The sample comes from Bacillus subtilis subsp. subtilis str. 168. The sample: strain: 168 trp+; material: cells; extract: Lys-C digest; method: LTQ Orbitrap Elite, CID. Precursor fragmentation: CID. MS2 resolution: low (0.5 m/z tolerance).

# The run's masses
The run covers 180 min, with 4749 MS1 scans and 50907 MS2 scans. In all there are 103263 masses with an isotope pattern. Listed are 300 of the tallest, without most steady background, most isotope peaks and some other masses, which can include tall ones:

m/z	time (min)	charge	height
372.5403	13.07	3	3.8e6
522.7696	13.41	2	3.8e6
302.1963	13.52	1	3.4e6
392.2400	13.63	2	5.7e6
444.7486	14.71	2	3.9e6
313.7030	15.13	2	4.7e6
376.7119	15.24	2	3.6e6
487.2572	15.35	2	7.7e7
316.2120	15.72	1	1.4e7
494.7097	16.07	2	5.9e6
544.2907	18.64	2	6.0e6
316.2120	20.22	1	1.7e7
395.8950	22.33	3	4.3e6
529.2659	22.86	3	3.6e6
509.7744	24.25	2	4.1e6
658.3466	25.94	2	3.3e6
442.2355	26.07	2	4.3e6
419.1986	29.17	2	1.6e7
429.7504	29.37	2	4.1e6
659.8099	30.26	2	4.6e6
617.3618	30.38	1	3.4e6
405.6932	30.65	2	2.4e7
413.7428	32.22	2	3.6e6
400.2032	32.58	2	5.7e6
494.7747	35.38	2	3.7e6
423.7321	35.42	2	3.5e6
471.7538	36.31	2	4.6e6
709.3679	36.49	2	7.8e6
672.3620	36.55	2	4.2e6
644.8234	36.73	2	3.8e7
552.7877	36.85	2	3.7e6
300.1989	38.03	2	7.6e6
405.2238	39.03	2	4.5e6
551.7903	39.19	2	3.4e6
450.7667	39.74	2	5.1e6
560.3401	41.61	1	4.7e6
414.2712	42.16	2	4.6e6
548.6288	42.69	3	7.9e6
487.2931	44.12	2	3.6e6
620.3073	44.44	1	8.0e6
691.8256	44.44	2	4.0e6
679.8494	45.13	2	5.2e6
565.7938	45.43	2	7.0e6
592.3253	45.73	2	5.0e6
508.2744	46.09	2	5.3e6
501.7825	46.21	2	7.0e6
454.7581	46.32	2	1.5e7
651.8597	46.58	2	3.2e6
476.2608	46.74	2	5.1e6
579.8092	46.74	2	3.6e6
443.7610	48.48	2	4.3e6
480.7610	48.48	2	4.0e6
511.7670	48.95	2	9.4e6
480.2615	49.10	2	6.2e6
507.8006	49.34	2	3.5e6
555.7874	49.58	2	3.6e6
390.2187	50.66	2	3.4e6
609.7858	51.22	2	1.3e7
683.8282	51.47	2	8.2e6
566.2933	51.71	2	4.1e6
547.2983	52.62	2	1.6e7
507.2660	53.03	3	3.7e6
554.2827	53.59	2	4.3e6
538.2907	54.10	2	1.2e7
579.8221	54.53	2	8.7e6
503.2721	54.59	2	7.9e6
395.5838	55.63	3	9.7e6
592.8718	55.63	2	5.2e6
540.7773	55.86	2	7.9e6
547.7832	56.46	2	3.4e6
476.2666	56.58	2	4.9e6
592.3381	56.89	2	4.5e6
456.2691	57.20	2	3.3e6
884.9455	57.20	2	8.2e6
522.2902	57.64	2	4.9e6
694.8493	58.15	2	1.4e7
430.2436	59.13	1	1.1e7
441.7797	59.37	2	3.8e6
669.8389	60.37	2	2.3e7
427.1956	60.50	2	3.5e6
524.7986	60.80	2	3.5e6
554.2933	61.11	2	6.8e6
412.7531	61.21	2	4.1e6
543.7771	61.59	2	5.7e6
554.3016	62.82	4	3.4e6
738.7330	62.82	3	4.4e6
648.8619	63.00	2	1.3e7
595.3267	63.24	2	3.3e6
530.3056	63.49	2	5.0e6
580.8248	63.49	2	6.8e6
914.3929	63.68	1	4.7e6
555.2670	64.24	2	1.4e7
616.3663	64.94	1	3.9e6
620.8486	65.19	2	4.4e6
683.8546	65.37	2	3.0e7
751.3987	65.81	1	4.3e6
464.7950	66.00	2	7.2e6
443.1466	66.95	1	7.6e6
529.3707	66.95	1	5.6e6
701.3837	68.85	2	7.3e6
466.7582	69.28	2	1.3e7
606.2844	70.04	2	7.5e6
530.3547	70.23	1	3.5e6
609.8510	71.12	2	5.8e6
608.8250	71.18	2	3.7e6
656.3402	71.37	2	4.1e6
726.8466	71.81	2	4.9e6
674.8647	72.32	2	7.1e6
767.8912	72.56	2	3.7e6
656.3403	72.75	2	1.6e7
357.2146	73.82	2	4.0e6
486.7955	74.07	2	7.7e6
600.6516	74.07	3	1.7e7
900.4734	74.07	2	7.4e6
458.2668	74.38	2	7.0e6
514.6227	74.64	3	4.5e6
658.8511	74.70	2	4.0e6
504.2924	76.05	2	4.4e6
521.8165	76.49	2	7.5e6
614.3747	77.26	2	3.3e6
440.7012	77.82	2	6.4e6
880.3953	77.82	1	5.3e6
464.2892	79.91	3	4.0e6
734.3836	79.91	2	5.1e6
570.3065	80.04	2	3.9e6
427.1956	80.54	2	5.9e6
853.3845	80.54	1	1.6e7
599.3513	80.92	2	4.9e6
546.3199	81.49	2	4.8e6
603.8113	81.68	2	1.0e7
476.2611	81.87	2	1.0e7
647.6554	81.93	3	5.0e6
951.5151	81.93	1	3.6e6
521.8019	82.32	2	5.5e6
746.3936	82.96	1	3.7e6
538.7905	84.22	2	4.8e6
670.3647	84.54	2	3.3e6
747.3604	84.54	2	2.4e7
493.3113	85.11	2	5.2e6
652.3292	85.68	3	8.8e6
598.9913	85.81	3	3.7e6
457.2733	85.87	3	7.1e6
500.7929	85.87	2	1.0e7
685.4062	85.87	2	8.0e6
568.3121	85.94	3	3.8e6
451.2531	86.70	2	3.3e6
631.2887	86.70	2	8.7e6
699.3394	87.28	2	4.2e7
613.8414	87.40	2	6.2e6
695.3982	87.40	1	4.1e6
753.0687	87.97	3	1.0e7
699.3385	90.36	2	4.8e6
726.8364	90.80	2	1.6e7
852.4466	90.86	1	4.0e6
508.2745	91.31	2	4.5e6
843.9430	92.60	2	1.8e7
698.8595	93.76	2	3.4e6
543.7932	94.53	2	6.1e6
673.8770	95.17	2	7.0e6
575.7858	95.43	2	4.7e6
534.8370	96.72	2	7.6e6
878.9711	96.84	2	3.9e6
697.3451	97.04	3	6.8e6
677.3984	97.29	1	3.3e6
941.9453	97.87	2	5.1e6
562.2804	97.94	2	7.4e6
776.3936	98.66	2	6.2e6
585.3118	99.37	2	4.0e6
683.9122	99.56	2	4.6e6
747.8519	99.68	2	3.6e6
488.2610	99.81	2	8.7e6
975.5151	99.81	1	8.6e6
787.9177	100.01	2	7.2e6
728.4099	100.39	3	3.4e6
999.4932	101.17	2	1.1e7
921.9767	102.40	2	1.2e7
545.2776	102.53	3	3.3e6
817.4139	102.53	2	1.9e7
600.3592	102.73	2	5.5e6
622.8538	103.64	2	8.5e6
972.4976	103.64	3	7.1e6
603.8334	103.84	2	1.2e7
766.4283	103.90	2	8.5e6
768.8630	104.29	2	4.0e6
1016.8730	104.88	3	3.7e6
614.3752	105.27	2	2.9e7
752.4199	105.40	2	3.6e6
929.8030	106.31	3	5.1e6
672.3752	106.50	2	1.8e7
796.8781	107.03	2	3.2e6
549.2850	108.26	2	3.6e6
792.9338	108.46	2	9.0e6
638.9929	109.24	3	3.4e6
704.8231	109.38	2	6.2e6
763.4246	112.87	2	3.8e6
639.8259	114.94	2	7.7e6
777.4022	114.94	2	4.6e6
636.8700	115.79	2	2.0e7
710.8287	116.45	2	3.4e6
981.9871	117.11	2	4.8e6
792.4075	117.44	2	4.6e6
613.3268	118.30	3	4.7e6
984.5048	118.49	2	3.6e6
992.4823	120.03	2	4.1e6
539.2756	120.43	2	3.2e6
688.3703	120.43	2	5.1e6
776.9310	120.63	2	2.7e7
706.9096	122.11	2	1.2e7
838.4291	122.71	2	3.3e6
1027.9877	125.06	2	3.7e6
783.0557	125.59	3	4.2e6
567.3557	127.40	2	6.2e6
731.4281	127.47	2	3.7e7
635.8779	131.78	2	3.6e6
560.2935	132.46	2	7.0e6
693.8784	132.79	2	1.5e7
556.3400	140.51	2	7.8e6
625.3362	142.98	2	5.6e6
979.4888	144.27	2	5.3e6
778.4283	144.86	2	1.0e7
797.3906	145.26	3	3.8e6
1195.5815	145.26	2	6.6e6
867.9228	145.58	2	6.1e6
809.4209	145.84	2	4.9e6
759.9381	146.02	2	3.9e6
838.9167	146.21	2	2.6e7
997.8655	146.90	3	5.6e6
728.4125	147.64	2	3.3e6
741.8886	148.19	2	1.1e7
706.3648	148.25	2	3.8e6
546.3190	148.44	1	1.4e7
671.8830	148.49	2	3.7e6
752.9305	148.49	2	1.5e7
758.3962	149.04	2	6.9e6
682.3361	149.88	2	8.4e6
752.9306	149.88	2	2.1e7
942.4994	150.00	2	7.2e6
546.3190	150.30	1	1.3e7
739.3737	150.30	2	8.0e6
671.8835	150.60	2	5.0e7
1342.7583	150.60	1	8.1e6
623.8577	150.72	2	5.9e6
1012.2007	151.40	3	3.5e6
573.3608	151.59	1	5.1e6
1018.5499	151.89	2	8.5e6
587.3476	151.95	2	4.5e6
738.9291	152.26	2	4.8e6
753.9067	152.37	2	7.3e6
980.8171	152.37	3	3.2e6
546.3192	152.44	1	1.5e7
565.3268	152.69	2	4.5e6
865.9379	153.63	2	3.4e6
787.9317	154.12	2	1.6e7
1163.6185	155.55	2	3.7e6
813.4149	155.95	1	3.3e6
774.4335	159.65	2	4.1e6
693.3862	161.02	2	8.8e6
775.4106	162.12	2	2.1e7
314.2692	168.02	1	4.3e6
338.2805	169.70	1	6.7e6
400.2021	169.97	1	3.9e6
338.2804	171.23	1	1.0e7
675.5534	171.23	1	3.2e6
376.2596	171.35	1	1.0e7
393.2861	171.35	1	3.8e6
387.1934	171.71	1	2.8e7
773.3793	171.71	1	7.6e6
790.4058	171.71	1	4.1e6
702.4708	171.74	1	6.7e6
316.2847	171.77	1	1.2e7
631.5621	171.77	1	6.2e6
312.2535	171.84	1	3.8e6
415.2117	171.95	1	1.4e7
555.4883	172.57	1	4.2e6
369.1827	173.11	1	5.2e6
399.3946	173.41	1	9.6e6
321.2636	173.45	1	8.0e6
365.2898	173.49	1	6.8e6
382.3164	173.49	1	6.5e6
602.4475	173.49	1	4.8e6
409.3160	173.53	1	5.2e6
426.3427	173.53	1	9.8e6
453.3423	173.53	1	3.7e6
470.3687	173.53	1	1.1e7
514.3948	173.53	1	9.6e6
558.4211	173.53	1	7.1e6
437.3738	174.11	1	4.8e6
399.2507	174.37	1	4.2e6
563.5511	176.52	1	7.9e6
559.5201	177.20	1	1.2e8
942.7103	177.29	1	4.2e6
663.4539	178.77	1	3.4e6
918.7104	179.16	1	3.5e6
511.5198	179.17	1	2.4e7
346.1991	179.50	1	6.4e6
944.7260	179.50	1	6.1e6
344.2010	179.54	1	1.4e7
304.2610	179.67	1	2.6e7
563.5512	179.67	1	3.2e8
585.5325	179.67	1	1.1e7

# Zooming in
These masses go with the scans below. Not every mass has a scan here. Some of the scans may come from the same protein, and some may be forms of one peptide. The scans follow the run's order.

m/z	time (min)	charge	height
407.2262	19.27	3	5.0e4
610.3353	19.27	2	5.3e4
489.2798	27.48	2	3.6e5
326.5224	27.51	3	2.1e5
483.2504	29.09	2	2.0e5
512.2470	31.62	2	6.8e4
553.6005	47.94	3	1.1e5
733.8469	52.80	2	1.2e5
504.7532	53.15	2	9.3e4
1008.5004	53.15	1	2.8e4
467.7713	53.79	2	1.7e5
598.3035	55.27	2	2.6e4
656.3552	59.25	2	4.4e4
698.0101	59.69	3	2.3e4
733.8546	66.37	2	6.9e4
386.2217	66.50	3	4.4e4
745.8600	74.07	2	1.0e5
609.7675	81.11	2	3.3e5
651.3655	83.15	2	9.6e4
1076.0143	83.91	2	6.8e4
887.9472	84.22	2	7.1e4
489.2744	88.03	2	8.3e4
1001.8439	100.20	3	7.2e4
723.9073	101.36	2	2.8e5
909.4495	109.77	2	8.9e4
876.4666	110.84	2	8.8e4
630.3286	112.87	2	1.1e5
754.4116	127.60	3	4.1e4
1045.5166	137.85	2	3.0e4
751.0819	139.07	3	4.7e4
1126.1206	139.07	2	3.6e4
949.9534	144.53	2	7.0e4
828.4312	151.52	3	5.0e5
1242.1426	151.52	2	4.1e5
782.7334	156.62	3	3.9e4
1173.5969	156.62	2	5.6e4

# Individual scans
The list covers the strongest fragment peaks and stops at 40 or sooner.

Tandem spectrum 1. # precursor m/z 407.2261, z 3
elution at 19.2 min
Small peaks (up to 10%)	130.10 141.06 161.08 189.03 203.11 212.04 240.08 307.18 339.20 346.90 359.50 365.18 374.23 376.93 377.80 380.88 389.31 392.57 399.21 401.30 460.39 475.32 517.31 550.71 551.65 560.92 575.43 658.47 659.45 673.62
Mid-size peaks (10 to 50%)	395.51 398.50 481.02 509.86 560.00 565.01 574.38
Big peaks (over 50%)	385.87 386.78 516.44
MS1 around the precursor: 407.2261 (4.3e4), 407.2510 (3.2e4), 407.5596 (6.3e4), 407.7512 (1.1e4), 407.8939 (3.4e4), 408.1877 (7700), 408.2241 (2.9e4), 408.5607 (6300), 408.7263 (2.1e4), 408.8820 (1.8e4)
Ranked matches:
* TSANERTSLLK (fairly confident, 90%)
From: Succinate-semialdehyde dehydrogenase [NADP(+)] (gabD, P94428)
Ions assigned: a2 161.08; b2 189.03; b4 374.23; b7(2+) 380.88; parent-18(3+) 401.30; y4 460.39; y8(2+) or b9(2+) 481.02; y9(2+) 516.44; y10(2+) 560.00

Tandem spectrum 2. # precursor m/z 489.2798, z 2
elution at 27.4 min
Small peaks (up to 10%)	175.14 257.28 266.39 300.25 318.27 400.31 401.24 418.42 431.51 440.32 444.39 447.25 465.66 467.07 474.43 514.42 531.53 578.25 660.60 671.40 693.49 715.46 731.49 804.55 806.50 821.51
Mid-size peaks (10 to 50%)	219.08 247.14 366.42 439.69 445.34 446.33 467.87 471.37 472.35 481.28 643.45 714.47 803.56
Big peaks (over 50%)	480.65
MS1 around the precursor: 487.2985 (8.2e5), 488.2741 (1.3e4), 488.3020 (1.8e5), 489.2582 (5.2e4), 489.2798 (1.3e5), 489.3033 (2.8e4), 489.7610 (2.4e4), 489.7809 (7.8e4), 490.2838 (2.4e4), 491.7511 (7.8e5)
Ranked matches:
* VFAEISRR (confident, 98%)
From: Glutamate-1-semialdehyde 2,1-aminomutase (hemL, P30949)
Ions assigned: y1 175.14; a2 219.08; b2 247.14; y4(2+) 266.39; b3-18 300.25; b3 318.27; y6(2+) 366.42; y3-18 400.31; y3-17 401.24; y3 418.42; parent-18(2+) 480.65; y4-17 514.42; y4 531.53; y5-17 643.45; y5 660.60; y6-17 714.47; y6-17 iso1 715.46; y6 731.49; b7 803.56; b7 iso1 804.55

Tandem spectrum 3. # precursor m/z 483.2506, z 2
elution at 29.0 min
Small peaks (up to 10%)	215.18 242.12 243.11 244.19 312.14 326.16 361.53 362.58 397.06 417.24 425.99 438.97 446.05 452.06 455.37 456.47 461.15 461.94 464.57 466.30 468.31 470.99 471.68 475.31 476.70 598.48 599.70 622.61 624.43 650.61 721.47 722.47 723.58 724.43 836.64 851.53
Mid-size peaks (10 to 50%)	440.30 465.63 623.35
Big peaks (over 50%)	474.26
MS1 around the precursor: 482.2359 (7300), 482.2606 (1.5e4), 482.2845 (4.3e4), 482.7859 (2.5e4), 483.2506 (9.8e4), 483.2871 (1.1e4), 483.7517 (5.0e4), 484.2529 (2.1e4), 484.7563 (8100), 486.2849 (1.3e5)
Ranked matches:
* QLTPESYK (fairly confident, 90%)
From: Glutamate-1-semialdehyde 2,1-aminomutase (hemL, P30949)
Ions assigned: y5(2+) 312.14; b3-17 326.16; b4 440.30; parent-18(2+) 474.26; y5 623.35; y5 iso1 624.43; y6 724.43

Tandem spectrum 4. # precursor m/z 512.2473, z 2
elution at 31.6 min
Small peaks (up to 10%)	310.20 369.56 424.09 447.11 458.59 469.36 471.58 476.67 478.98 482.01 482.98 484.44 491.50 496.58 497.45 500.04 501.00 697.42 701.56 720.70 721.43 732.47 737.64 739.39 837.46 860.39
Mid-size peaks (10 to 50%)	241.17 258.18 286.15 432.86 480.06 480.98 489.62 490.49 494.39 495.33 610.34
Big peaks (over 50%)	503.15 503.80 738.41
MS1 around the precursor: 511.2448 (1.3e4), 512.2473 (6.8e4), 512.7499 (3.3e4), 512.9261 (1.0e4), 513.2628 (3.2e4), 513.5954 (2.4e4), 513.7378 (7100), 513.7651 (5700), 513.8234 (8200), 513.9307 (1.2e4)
Ranked matches:
* WVQDNAYK (confident, 99%)
From: Putative carboxypeptidase YodJ (yodJ, O34866)
Ions assigned: a2 258.18; b2 286.15; y2 310.20; y4 495.33; parent-18(2+) 503.15; y5 610.34; b6-17 697.42; y6-17 721.43; y6 738.41; y6 iso1 739.39; y7 837.46; b7-17 860.39

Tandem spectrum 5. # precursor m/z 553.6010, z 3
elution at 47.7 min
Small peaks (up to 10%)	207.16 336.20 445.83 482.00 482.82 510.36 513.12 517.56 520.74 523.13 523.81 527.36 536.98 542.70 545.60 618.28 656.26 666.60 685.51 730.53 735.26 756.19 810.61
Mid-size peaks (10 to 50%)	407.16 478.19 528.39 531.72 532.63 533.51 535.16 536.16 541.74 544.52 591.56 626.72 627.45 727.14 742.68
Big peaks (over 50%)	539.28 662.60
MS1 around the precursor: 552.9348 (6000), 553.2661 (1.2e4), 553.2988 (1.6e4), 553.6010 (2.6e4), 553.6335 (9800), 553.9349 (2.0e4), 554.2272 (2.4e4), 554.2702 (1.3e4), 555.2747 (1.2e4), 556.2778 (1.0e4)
Ranked matches:
* [Carbamyl]-YEAAAANRIGEAHDK (leaning, 80%)
From: Diaminopimelate decarboxylase (lysA, P23630), if the peptide is right
Ions assigned: b1 207.16; b2 336.20; b3 407.16; b8(2+) 445.83; b4 478.19; y11(2+) 591.56; y12(2+) 626.72; y6 656.26; y13(2+) 662.60; y14(2+) 727.14

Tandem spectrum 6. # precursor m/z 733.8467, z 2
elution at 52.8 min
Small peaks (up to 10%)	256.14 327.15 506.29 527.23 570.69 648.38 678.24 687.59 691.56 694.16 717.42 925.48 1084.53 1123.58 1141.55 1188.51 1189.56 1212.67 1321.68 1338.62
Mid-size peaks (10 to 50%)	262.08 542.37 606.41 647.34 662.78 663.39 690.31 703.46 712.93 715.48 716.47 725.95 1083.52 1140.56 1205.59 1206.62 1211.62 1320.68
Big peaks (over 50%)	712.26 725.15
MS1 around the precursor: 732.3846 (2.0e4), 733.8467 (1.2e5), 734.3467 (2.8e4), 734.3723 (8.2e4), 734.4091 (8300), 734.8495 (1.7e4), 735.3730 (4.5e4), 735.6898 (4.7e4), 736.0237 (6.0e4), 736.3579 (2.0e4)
Ranked matches:
* [Carbamyl]-VIAGGTYDRNDDK (fairly confident, 90%)
From: Succinate-semialdehyde dehydrogenase [NADP(+)] (gabD, P94428)
Ions assigned: b2 256.14; y2 262.08; b3 327.15; b6 542.37; y10(2+) 570.69; y11(2+) 606.41; y5 647.34; y5 iso1 648.38; y12(2+) 662.78; b7-18 687.59; parent-18(2+) 725.15; y7 925.48; y9 1083.52; y9 iso1 1084.53; y10-17 1123.58; y10 1140.56; y10 iso1 1141.55; b11-17 1188.51; b11-17 iso1 1189.56; b11 1205.59; b11 iso1 1206.62; y11 1211.62; y11 iso1 1212.67; b12 1320.68; b12 iso1 1321.68

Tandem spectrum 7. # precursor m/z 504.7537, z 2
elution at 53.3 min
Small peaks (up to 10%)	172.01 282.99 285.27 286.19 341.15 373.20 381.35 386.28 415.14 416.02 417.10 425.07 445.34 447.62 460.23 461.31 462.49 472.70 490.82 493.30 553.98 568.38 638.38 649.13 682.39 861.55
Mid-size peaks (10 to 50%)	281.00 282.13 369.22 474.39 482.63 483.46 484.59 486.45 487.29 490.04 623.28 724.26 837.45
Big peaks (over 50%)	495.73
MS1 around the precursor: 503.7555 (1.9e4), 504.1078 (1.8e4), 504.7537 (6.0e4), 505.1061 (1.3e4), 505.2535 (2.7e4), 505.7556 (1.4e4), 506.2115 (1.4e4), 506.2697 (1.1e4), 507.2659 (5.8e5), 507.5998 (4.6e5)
Relative to scan 3, the neutral mass is about 43.01 Da heavier. Recurring here: that scan's y5 and y6. Moved by the same mass: scan 3's b4 to 483.46.
Ranked matches:
* [Carbamyl]-QLTPESYK (fairly confident, 85%)
From: Glutamate-1-semialdehyde 2,1-aminomutase (hemL, P30949)
Ions assigned: b1 172.01; b2 285.27; b3-17 369.22; b3 386.28; b4 483.46; parent-18(2+) 495.73; y5 623.28; b6-17 682.39; y6 724.26; y7 837.45

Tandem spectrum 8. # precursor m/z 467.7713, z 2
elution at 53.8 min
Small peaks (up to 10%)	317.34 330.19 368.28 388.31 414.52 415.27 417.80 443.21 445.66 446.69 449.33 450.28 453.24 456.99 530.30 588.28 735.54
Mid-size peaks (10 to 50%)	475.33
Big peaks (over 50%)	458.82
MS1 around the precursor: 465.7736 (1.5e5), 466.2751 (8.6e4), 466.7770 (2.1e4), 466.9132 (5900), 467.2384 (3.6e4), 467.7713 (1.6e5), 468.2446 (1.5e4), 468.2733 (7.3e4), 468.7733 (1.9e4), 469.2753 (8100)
Ranked matches:
* QAFISAGLK (confident, 99%)
From: Diaminopimelate decarboxylase (lysA, P23630)
Ions assigned: y7(2+) 368.28; y4 388.31; b4-17 443.21; parent-18(2+) 458.82; y5 475.33; y6 588.28; y7 735.54

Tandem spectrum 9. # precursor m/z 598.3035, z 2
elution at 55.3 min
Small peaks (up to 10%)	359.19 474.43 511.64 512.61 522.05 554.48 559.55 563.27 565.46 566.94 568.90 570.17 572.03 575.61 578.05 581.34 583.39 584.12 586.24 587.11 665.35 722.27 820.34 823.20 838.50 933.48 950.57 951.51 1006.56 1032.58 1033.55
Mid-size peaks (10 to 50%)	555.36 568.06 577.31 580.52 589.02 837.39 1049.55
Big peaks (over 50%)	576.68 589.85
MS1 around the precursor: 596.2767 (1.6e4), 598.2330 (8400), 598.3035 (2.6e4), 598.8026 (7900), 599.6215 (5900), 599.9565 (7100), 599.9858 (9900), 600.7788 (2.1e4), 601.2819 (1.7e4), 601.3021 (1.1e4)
Ranked matches:
* [Carbamyl]-RETYEDIVK (leaning, 70%)
From: Diaminopimelate decarboxylase (lysA, P23630), if the peptide is right
Ions assigned: y3 359.19; y4 474.43; parent-18(2+) 589.02; b5 722.27; b6-17 820.34; b6 837.39; b6 iso1 838.50; b7-17 933.48; b7 950.57; b7 iso1 951.51; b8-17 1032.58; b8-17 iso1 1033.55; b8 1049.55

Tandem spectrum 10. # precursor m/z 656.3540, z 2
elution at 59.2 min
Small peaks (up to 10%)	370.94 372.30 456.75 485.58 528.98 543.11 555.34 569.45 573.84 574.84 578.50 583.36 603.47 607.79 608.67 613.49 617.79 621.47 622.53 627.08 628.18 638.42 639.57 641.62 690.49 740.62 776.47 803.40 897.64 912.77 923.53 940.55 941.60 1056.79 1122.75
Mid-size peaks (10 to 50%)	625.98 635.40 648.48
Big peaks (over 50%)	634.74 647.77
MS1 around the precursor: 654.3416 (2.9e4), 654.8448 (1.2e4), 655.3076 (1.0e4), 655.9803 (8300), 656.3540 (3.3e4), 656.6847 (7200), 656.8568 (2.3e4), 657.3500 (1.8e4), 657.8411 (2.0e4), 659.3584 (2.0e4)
Ranked matches:
* [Carbamyl]-LGENDRLVGPAK (fairly confident, 85%)
From: Mannitol-1-phosphate 5-dehydrogenase (mtlD, P42957)
Ions assigned: y7(2+) 370.94; y4 372.30; y9(2+) 485.58; b5-17 555.34; y11(2+) 578.50; parent-18(2+) 647.77; y7 740.62; b8-17 923.53; b8 940.55; b8 iso1 941.60

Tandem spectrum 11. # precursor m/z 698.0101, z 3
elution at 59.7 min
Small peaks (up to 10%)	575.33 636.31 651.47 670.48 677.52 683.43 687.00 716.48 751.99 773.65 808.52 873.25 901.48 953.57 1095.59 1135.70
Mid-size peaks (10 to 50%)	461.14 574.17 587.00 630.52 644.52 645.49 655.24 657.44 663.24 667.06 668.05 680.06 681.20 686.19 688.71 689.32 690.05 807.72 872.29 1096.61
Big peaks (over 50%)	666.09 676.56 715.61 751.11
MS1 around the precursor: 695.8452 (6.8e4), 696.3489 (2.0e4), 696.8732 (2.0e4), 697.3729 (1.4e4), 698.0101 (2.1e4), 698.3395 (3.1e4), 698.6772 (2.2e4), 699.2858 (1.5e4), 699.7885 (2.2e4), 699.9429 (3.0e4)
Ranked matches:
* EGYELAAVSGYRSYDRQK (confident, 99%)
From: Putative carboxypeptidase YodJ (yodJ, O34866)
Ions assigned: b4-18 or b9(2+) 461.14; b5-18 574.17; b5-18 iso1 575.33; y9(2+) 587.00; y10(2+) 630.52; y16(3+) 636.31; y17(3+) 655.24; b6 663.24; y11(2+) 680.06; b13-18(2+) 683.43; y12(2+) 715.61; y13(2+) 751.11; y14(2+) 807.72; y15(2+) 872.29; y16(2+) 953.57

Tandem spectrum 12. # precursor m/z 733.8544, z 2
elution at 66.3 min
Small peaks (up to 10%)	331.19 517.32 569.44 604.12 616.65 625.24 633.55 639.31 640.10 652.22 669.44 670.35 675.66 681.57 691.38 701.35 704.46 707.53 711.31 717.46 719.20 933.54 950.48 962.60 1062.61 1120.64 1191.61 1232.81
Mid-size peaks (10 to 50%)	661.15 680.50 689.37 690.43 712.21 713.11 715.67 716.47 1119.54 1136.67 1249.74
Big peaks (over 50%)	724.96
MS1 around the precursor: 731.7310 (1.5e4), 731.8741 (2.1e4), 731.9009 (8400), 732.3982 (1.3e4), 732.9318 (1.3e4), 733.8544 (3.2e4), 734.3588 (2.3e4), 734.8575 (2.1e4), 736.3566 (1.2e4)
Ranked matches:
* QFESQRSSWLQA (confident, 99%)
From: 3-isopropylmalate dehydratase small subunit (leuD, P94568)
Ions assigned: y3 331.19; y4 517.32; y11-18(2+) 661.15; b11-18(2+) 680.50; b11(2+) 689.37; parent-18(2+) 724.96; b8-17 933.54; b8 950.48; y9 1062.61; b9-17 1119.54; b9-17 iso1 1120.64; b9 1136.67; y10 1191.61; b10 1249.74

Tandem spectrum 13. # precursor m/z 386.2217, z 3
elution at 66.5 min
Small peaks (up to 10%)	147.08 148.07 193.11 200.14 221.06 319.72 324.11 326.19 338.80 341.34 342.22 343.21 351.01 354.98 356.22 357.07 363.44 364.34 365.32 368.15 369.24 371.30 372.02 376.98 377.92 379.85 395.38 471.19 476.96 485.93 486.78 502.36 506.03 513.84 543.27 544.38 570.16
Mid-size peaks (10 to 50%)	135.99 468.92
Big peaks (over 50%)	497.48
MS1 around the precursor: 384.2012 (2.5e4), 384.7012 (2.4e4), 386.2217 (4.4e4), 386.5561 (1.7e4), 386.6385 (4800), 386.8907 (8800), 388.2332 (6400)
Ranked matches:
* YGFIIRYPK (confident, 99%)
From: Putative carboxypeptidase YodJ (yodJ, O34866)
Ions assigned: Imm-Y 135.99; y1 147.08; a2 193.11; b2 221.06; y5(2+) 338.80; b3 368.15; y6(2+) 395.38; y7(2+) 468.92; y8(2+) 497.48

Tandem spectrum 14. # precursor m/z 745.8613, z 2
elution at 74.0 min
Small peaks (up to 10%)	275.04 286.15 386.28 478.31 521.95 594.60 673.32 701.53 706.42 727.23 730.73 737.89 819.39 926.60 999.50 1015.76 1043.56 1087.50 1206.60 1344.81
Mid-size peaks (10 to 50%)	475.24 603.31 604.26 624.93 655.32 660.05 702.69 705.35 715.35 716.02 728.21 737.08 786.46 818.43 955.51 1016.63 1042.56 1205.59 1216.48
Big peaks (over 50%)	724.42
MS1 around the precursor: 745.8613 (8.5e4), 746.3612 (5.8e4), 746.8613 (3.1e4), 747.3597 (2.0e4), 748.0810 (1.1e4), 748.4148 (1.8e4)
Ranked matches:
* [Carbamyl]-EIYSHLTEAEQK (fairly confident, 90%)
From: Mannitol-1-phosphate 5-dehydrogenase (mtlD, P42957)
Ions assigned: y2 275.04; b2 286.15; y3-18 386.28; y4 475.24; y8(2+) 478.31; y9(2+) 521.95; y10(2+) 603.31; y5 604.26; b5-18 655.32; y11(2+) 660.05; b5 673.32; y6 705.35; y6 iso1 706.42; parent-18(2+) 737.08; b6 786.46; y7 818.43; y7 iso1 819.39; y8 955.51; b8-17 999.50; b8 1016.63; y9 1042.56; y9 iso1 1043.56; b9 1087.50; y10 1205.59; y10 iso1 1206.60; b10 1216.48

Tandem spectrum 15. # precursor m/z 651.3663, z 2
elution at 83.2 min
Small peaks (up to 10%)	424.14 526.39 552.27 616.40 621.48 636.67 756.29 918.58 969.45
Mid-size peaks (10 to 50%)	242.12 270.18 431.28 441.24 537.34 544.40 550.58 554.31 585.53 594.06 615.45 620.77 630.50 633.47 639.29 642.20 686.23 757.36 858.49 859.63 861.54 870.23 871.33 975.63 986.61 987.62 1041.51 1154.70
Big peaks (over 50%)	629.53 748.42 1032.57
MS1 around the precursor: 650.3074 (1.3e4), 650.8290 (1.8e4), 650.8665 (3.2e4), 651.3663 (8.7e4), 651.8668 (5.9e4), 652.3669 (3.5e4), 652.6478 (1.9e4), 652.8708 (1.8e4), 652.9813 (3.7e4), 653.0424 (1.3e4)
Ranked matches:
* [Carbamidomethyl]-VIGGGLPVGAYGGK (leaning, 65%)
From: Glutamate-1-semialdehyde 2,1-aminomutase (hemL, P30949), if the peptide is right
Ions assigned: a2 242.12; b2 270.18; y4 424.14; y9(2+) 431.28; b5 441.24; a6 526.39; b6-17 537.34; y6 552.27; b6 554.31; b7-18 633.47; parent-18(2+) 642.20; y8 748.42; y9 861.54; y10 918.58; y11 975.63; y12 1032.57; b11 1041.51

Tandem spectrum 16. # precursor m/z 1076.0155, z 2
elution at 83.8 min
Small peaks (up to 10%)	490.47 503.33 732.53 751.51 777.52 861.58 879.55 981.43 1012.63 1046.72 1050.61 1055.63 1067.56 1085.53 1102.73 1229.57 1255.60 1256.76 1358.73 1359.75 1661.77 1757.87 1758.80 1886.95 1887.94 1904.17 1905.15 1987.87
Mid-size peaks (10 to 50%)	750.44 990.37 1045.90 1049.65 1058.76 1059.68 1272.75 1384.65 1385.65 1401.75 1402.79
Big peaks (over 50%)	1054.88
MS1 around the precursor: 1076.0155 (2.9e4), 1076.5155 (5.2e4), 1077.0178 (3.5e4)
Ranked matches:
* [Carbamyl]-ESGIGREGGSEGIEPYLETK (tentative, 40%)
From: Succinate-semialdehyde dehydrogenase [NADP(+)] (gabD, P94428), if the peptide is right
Ions assigned: y4 490.47; y6-18 732.53; y6 750.44; y6 iso1 751.51; y7-18 or y16(2+) 861.58; y7 879.55; y19(2+) 990.37; y9 1049.65; y9 iso1 1050.61; b11-17 1085.53; b11 1102.73; b13-17 1255.60; b13-17 iso1 1256.76; b13 1272.75; b14-17 1384.65; b14-17 iso1 1385.65; b14 1401.75; b14 iso1 1402.79; b16 1661.77; b17-17 1757.87; b17-17 iso1 1758.80; b18-17 1886.95; b18-17 iso1 1887.94; b18 1904.17; b18 iso1 1905.15; b19-17 1987.87

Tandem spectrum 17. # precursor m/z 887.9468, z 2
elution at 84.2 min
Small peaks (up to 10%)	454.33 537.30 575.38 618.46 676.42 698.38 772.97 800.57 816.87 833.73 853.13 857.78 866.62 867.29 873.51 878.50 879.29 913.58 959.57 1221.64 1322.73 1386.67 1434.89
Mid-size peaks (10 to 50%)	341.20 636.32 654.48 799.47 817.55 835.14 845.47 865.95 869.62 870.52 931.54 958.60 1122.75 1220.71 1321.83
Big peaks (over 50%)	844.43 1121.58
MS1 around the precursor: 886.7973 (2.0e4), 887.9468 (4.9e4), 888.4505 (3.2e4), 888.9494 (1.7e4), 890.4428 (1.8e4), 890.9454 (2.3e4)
Ranked matches:
* PDQLTVYNPATGEEIK (confident, 99%)
From: Succinate-semialdehyde dehydrogenase [NADP(+)] (gabD, P94428)
Ions assigned: b3 341.20; b4 454.33; b5-18 537.30; y5 575.38; b6-18 636.32; b6 654.48; y6 676.42; y14-18(2+) 772.97; b7-18 799.47; b7 817.55; y8 844.43; y8 iso1 845.47; b8-18 913.58; b8 931.54; y9 958.60; y9 iso1 959.57; y10 1121.58; y10 iso1 1122.75; y11 1220.71; y11 iso1 1221.64; y12 1321.83; y12 iso1 1322.73; b13 1386.67; y13 1434.89

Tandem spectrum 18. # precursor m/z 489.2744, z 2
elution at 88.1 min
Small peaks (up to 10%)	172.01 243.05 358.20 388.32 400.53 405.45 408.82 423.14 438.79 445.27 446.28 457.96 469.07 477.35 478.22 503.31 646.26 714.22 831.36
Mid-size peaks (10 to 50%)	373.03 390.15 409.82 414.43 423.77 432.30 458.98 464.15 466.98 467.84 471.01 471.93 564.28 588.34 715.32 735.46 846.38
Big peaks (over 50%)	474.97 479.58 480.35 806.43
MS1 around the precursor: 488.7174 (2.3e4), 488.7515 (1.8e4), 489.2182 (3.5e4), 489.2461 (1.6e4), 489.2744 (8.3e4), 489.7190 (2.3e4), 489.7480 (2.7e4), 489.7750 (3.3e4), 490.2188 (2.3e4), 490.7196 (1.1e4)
Relative to scan 8, the neutral mass is about 43.01 Da heavier. Recurring here: that scan's y4, y6 and y7.
Ranked matches:
* [Carbamyl]-QAFISAGLK (fairly confident, 90%)
From: Diaminopimelate decarboxylase (lysA, P23630)
Ions assigned: b1 172.01; b2 243.05; b3-17 373.03; y4 388.32; b3 390.15; parent-18(2+) 480.35; b4 503.31; y6 588.34; y7 735.46; y8 806.43; b8 831.36

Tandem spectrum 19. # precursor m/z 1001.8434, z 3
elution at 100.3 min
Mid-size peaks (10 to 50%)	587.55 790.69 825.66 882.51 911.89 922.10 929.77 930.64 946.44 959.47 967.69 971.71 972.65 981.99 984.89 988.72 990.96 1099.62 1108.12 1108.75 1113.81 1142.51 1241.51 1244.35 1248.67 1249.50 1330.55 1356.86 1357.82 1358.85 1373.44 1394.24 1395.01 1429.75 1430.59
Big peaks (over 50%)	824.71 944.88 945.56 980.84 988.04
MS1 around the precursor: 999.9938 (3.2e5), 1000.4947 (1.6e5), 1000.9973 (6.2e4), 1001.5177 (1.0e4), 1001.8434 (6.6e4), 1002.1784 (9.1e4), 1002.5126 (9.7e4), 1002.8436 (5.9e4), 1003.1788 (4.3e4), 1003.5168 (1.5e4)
Ranked matches:
* [Carbamyl]-EVPGVRQYVAVDGGMNDNIRPALYQAK (doubtful, 25%)
From: Diaminopimelate decarboxylase (lysA, P23630), if the peptide is right
Ions assigned: y10(2+) 587.55; y7 790.69; y15(2+) 824.71; y25(3+) 911.89; b25(3+) 929.77; y26(3+) 944.88; b10 1142.51; b11 1241.51; b12 1356.86; b12 iso1 1357.82

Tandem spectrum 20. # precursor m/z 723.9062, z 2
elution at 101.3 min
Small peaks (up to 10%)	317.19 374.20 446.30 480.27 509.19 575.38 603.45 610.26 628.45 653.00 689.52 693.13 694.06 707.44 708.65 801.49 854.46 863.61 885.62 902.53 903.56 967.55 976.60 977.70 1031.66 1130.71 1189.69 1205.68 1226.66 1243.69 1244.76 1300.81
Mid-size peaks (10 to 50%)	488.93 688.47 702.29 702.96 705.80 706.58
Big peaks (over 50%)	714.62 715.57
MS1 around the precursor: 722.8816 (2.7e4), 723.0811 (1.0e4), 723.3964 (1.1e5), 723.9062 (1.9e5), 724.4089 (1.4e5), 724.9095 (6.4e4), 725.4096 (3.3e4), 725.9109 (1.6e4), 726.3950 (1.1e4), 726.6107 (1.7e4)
Ranked matches:
* [Carbamyl]-VVNDIRVQYLGK (fairly confident, 90%)
From: Phenylalanine--tRNA ligase alpha subunit (pheS, P17921)
Ions assigned: y3 317.19; y4 480.27; y8(2+) 488.93; y10(2+) 603.45; y11(2+) 653.00; parent-18(2+) 714.62; y7 863.61; b8 967.55; y8 976.60; y8 iso1 977.70; b9 1130.71; y10 1205.68; b10-17 1226.66; b10 1243.69; b10 iso1 1244.76; b11 1300.81

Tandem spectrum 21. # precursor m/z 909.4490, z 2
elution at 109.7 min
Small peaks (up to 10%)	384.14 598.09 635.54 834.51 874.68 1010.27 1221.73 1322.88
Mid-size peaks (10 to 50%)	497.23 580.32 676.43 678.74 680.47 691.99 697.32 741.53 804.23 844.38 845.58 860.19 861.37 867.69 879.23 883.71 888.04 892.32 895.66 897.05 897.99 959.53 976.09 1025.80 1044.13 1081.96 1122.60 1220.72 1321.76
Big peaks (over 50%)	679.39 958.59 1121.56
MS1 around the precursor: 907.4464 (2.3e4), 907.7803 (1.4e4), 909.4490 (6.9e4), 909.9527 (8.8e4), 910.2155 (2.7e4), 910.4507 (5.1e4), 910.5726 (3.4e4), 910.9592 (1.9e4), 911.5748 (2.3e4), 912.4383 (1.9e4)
Ranked matches:
* [Carbamyl]-PDQLTVYNPATGEEIK (doubtful, 30%)
From: Succinate-semialdehyde dehydrogenase [NADP(+)] (gabD, P94428), if the peptide is right
Ions assigned: b3 384.14; b4 497.23; b5-18 580.32; b5 598.09; y6 676.43; b6-18 679.39; b6 697.32; y8 844.38; y8 iso1 845.58; b7 860.19; y9 958.59; y9 iso1 959.53; y10 1121.56; y10 iso1 1122.60; y11 1220.72; y11 iso1 1221.73; y12 1321.76; y12 iso1 1322.88

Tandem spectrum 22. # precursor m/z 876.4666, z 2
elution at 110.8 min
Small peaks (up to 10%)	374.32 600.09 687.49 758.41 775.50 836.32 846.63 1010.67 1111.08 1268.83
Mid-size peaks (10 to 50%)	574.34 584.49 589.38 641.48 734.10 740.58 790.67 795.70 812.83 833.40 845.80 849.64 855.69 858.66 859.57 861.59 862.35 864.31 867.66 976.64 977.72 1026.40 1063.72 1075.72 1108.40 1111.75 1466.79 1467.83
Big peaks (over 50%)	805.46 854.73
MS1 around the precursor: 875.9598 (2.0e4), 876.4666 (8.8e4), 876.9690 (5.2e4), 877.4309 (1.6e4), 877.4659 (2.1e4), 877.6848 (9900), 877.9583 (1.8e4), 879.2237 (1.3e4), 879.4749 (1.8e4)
Ranked matches:
* [Carbamyl]-VGNGLEEGVNVGPIINK (fairly confident, 85%)
From: Succinate-semialdehyde dehydrogenase [NADP(+)] (gabD, P94428)
Ions assigned: y3 374.32; y5 584.49; y6 641.48; y7 740.58; y16(2+) 805.46; y8 854.73; y8 iso1 855.69; parent-18(2+) 867.66; y10 1010.67; b11 1111.75; y12 1268.83

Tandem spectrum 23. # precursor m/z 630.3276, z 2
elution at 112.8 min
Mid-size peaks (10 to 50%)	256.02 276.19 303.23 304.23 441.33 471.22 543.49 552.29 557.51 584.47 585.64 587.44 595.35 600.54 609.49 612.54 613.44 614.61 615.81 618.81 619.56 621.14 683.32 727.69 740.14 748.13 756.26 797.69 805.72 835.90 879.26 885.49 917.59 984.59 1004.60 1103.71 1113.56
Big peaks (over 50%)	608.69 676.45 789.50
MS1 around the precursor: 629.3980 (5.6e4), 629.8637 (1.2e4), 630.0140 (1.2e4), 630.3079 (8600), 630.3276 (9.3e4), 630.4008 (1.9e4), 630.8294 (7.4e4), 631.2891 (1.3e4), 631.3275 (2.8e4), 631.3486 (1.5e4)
Ranked matches:
* [Carbamyl]-IVSQIDDAVEK (leaning, 80%)
From: Succinate-semialdehyde dehydrogenase [NADP(+)] (gabD, P94428), if the peptide is right
Ions assigned: y2 276.19; b4 471.22; y10-18(2+) or y5-18 543.49; y10(2+) 552.29; b5 584.47; b5 iso1 585.64; y6 676.45; y7 789.50; b8 885.49; y8 917.59; b9 984.59; y9 1004.60; y10 1103.71; b10 1113.56

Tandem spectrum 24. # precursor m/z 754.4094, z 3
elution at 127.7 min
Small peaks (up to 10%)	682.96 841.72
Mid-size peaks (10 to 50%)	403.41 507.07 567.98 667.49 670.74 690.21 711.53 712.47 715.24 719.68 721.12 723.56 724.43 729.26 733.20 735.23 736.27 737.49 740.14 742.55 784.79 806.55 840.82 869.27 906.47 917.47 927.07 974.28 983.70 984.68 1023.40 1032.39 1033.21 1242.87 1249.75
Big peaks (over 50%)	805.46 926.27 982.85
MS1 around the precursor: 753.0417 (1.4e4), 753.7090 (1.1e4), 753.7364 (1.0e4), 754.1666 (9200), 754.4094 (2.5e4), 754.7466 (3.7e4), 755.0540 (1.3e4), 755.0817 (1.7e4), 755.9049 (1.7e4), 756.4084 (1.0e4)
Ranked matches:
* TPVINGALFVDDLTPYIERK (confident, 99%)
From: Mannitol-1-phosphate 5-dehydrogenase (mtlD, P42957)
Ions assigned: y6(2+) 403.41; b10(2+) 507.07; y9(2+) 567.98; y19(3+) 721.12; b14(2+) 729.26; y6 805.46; y6 iso1 806.55; y14(2+) 840.82; y15(2+) 869.27; y7 906.47; y16(2+) 926.27; y17(2+) 982.85; y18(2+) 1032.39; y10 1249.75

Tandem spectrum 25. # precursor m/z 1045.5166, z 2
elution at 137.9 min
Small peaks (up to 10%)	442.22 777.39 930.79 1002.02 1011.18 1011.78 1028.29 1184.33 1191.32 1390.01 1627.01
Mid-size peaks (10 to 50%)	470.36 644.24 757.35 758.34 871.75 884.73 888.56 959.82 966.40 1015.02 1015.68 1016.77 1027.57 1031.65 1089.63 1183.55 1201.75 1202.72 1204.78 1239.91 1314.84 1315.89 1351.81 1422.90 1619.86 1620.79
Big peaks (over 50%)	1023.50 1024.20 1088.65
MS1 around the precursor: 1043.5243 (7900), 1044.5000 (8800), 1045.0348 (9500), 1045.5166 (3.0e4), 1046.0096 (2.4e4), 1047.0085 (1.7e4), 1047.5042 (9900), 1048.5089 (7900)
Ranked matches:
* [Carbamyl]-EYQGFAFGMGVERIAMLK (doubtful, 35%)
From: Phenylalanine--tRNA ligase alpha subunit (pheS, P17921), if the peptide is right
Ions assigned: y8 or y17(2+) 959.82; y9 1016.77; y11 1204.78; y12 1351.81; y13 1422.90; y15 1627.01

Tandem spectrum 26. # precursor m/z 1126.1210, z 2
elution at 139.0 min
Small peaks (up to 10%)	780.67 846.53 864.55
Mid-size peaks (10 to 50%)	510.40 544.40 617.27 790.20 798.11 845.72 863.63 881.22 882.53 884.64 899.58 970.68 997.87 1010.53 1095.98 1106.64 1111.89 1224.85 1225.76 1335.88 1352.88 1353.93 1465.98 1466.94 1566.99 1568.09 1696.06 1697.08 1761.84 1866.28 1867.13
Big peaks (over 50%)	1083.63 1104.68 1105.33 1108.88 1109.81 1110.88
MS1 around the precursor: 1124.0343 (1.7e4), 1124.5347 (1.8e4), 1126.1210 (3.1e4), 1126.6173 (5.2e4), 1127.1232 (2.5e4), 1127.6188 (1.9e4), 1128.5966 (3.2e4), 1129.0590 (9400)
Ranked matches:
* [Carbamyl]-KVDGLETIQNPENILALVNK (tentative, 60%)
* K[Carbamyl]VDGLETIQNPENILALVNK (doubtful, 25%)
From: Putative carboxypeptidase YodJ (yodJ, O34866)
Ions assigned for the first candidate: y5 544.40; b14(2+) 798.11; b8-17 882.53; y8 884.64; b8 899.58; b9-17 1010.53; y11 1224.85; y11 iso1 1225.76; y12-17 1335.88; y12 1352.88; y12 iso1 1353.93; y13 1465.98; y13 iso1 1466.94; y14 1566.99; y14 iso1 1568.09; y15 1696.06; y15 iso1 1697.08; y17 1866.28; y17 iso1 1867.13

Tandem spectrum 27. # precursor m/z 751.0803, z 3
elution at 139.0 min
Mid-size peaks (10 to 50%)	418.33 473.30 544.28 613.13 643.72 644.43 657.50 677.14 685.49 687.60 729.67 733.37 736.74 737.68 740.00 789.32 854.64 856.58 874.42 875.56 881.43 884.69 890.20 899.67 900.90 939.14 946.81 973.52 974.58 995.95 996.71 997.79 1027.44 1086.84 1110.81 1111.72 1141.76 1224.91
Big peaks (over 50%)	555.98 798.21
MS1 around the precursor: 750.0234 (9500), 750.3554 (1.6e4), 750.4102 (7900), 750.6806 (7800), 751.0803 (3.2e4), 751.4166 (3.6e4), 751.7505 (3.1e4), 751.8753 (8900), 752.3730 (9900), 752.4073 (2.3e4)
Ranked matches:
* [Carbamyl]-KVDGLETIQNPENILALVNK (tentative, 45%)
* K[Carbamyl]VDGLETIQNPENILALVNK (doubtful, 15%)
From: Putative carboxypeptidase YodJ (yodJ, O34866), if the peptide is right
Ions assigned for the first candidate: y4 473.30; y5 544.28; y10(2+) 555.98; y11(2+) 613.13; y6 657.50; y12(2+) 677.14; b6 685.49; y13(2+) 733.37; b14(2+) 798.21; b15(2+) 854.64; y8 884.69; b16(2+) 890.20; b8 899.67; b17(2+) 946.81; b18(2+) 995.95; b9 1027.44; y10 1110.81; y10 iso1 1111.72; b10 1141.76; y11 1224.91

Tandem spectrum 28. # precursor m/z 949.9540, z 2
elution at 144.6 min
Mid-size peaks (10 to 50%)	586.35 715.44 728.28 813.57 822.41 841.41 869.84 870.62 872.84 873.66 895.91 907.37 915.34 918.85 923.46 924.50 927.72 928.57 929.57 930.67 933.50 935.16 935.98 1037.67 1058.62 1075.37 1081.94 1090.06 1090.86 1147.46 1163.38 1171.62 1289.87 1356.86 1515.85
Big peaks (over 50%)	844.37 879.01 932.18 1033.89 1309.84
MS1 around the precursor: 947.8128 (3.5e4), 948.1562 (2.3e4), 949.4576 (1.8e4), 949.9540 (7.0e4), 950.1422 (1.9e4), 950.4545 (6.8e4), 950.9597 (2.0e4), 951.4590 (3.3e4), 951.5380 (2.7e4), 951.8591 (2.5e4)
Ranked matches:
* [Carbamyl]-VIQDNDLTLEEYFEK (leaning, 80%)
From: Putative carboxypeptidase YodJ (yodJ, O34866), if the peptide is right
Ions assigned: y4 586.35; y5 715.44; b6 728.28; y13(2+) 822.41; b7 841.41; y6 844.37; y14(2+) 879.01; y8 1058.62; y9 1171.62; y12 1515.85

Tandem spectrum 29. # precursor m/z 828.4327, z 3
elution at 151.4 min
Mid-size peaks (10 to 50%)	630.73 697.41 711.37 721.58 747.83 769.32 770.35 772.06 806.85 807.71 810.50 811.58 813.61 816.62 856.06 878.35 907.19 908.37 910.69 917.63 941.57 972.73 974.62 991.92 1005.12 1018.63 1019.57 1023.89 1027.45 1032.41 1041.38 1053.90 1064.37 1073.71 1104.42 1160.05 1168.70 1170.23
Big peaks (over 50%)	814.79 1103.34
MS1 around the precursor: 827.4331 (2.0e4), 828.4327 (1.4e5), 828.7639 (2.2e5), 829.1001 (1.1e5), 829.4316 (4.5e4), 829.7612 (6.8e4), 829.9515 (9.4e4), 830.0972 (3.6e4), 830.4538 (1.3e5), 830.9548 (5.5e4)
Ranked matches:
* [Carbamyl]-AVIRTGEFTPYANC[Carbamidomethyl]ILQAGVLF (doubtful, 35%)
From: D-ribose pyranase (rbsD, P36946), if the peptide is right
Ions assigned: b7 770.35; b8 917.63; b9 1018.63; b9 iso1 1019.57; b19(2+) 1053.90; b20(2+) 1103.34; b21(2+) 1160.05

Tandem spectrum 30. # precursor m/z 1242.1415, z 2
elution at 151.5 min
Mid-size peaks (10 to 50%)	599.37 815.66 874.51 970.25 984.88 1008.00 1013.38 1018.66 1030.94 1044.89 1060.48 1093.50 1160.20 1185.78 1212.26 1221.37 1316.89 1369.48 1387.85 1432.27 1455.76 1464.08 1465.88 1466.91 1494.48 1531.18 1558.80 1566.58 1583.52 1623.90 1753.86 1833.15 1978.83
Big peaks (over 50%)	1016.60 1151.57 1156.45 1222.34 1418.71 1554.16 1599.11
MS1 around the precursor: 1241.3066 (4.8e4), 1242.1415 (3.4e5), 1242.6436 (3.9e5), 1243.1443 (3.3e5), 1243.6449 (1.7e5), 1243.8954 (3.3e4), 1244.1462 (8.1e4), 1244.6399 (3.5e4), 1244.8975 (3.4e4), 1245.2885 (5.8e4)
Ranked matches:
* [Carbamyl]-AVIRTGEFTPYANC[Carbamidomethyl]ILQAGVLF (doubtful, 35%)
From: D-ribose pyranase (rbsD, P36946), if the peptide is right
Ions assigned: b9 1018.66; y13 1465.88; y14 1566.58; b14 1623.90

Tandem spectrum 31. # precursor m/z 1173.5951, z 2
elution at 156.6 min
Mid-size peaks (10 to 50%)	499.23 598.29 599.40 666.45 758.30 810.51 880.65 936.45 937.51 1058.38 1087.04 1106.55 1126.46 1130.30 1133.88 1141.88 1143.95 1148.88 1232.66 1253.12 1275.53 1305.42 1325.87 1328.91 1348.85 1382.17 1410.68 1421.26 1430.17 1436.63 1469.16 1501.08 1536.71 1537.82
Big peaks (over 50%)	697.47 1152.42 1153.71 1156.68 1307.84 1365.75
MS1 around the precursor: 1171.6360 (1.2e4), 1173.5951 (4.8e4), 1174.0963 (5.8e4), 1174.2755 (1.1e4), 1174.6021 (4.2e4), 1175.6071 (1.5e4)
Ranked matches:
* [Carbamyl]-DVLQVVIGDGEEIGNVFTSSPK (tentative, 40%)
From: Succinate-semialdehyde dehydrogenase [NADP(+)] (gabD, P94428), if the peptide is right
Ions assigned: b4 499.23; b5 598.29; y6 666.45; b6 697.47; b7 810.51; y9 936.45; y12 1307.84; b13 1410.68; y15 1536.71; y15 iso1 1537.82

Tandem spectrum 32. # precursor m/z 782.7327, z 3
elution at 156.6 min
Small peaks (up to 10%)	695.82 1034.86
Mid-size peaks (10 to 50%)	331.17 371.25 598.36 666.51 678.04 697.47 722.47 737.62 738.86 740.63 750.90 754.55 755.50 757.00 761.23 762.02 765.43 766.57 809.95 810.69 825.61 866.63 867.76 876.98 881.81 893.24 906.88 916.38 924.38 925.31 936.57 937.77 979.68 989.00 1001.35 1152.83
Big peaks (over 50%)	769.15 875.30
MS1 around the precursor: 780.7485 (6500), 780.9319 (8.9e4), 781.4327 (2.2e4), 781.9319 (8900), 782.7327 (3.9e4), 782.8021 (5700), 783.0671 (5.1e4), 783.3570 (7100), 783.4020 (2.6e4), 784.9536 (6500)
Ranked matches:
* [Carbamyl]-DVLQVVIGDGEEIGNVFTSSPK (tentative, 40%)
From: Succinate-semialdehyde dehydrogenase [NADP(+)] (gabD, P94428), if the peptide is right
Ions assigned: y3 331.17; b3 371.25; b5 598.36; y6 666.51; b6 697.47; y14(2+) 740.63; y7 765.43; y7 iso1 766.57; y15(2+) 769.15; b7 810.69; y16(2+) 825.61; y17(2+) 875.30; y9 936.57; y9 iso1 937.77; y19-18(2+) 979.68; y19(2+) 989.00

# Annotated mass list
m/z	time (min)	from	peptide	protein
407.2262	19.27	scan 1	TSANERTSLLK	gabD
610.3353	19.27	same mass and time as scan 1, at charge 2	TSANERTSLLK	gabD
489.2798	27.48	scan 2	VFAEISRR	hemL
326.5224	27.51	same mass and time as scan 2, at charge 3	VFAEISRR	hemL
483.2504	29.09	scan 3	QLTPESYK	hemL
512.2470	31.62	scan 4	WVQDNAYK	yodJ
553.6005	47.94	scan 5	[Carbamyl]-YEAAAANRIGEAHDK (uncertain)	lysA, if the peptide is right
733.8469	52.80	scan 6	[Carbamyl]-VIAGGTYDRNDDK	gabD
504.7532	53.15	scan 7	[Carbamyl]-QLTPESYK	hemL
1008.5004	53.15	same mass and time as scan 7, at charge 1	[Carbamyl]-QLTPESYK	hemL
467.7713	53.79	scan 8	QAFISAGLK	lysA
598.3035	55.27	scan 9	[Carbamyl]-RETYEDIVK (uncertain)	lysA, if the peptide is right
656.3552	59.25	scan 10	[Carbamyl]-LGENDRLVGPAK	mtlD
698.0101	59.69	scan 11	EGYELAAVSGYRSYDRQK	yodJ
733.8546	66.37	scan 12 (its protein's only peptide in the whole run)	QFESQRSSWLQA	leuD (rests on one peptide)
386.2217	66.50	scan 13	YGFIIRYPK	yodJ
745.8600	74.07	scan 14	[Carbamyl]-EIYSHLTEAEQK	mtlD
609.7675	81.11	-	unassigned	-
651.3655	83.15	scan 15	[Carbamidomethyl]-VIGGGLPVGAYGGK (uncertain)	hemL, if the peptide is right
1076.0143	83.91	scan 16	[Carbamyl]-ESGIGREGGSEGIEPYLETK (only a guess)	gabD, if the peptide is right
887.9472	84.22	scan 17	PDQLTVYNPATGEEIK	gabD
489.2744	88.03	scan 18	[Carbamyl]-QAFISAGLK	lysA
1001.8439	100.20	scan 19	[Carbamyl]-EVPGVRQYVAVDGGMNDNIRPALYQAK (only a guess)	lysA, if the peptide is right
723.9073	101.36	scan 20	[Carbamyl]-VVNDIRVQYLGK	pheS
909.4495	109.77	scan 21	[Carbamyl]-PDQLTVYNPATGEEIK (only a guess)	gabD, if the peptide is right
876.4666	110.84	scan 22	[Carbamyl]-VGNGLEEGVNVGPIINK	gabD
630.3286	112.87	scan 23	[Carbamyl]-IVSQIDDAVEK (uncertain)	gabD, if the peptide is right
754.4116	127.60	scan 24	TPVINGALFVDDLTPYIERK	mtlD
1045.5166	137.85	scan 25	[Carbamyl]-EYQGFAFGMGVERIAMLK (only a guess)	pheS, if the peptide is right
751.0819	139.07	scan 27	[Carbamyl]-KVDGLETIQNPENILALVNK (only a guess)	yodJ, if the peptide is right
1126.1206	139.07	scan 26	[Carbamyl]-KVDGLETIQNPENILALVNK (site uncertain)	yodJ
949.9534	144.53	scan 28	[Carbamyl]-VIQDNDLTLEEYFEK (uncertain)	yodJ, if the peptide is right
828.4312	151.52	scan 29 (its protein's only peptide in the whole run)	[Carbamyl]-AVIRTGEFTPYANC[Carbamidomethyl]ILQAGVLF (only a guess)	rbsD, if the peptide is right (rests on one peptide)
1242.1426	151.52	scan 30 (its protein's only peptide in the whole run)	[Carbamyl]-AVIRTGEFTPYANC[Carbamidomethyl]ILQAGVLF (only a guess)	rbsD, if the peptide is right (rests on one peptide)
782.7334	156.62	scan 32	[Carbamyl]-DVLQVVIGDGEEIGNVFTSSPK (only a guess)	gabD, if the peptide is right
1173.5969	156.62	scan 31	[Carbamyl]-DVLQVVIGDGEEIGNVFTSSPK (only a guess)	gabD, if the peptide is right

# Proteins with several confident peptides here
- Scans 1, 6, 17 and 22: 4 peptides of Succinate-semialdehyde dehydrogenase [NADP(+)] (gabD, P94428). These scans cover residues 2-17, 44-54, 295-311 and 331-343 of its 462 residues. Scans 16, 21, 23, 31 and 32 may belong here too.
- Scans 2, 3 and 7: 2 peptides of Glutamate-1-semialdehyde 2,1-aminomutase (hemL, P30949). These scans cover residues 317-324 and 423-430 of its 430 residues. Scan 15 may belong here too.
- Scans 4, 11, 13 and 26: 4 peptides of Putative carboxypeptidase YodJ (yodJ, O34866). These scans cover residues 73-92, 141-158 and 214-230 of its 273 residues. Scans 27 and 28 may belong here too.
- Scans 10, 14 and 24: 3 peptides of Mannitol-1-phosphate 5-dehydrogenase (mtlD, P42957). These scans cover residues 132-143, 190-209 and 298-309 of its 373 residues.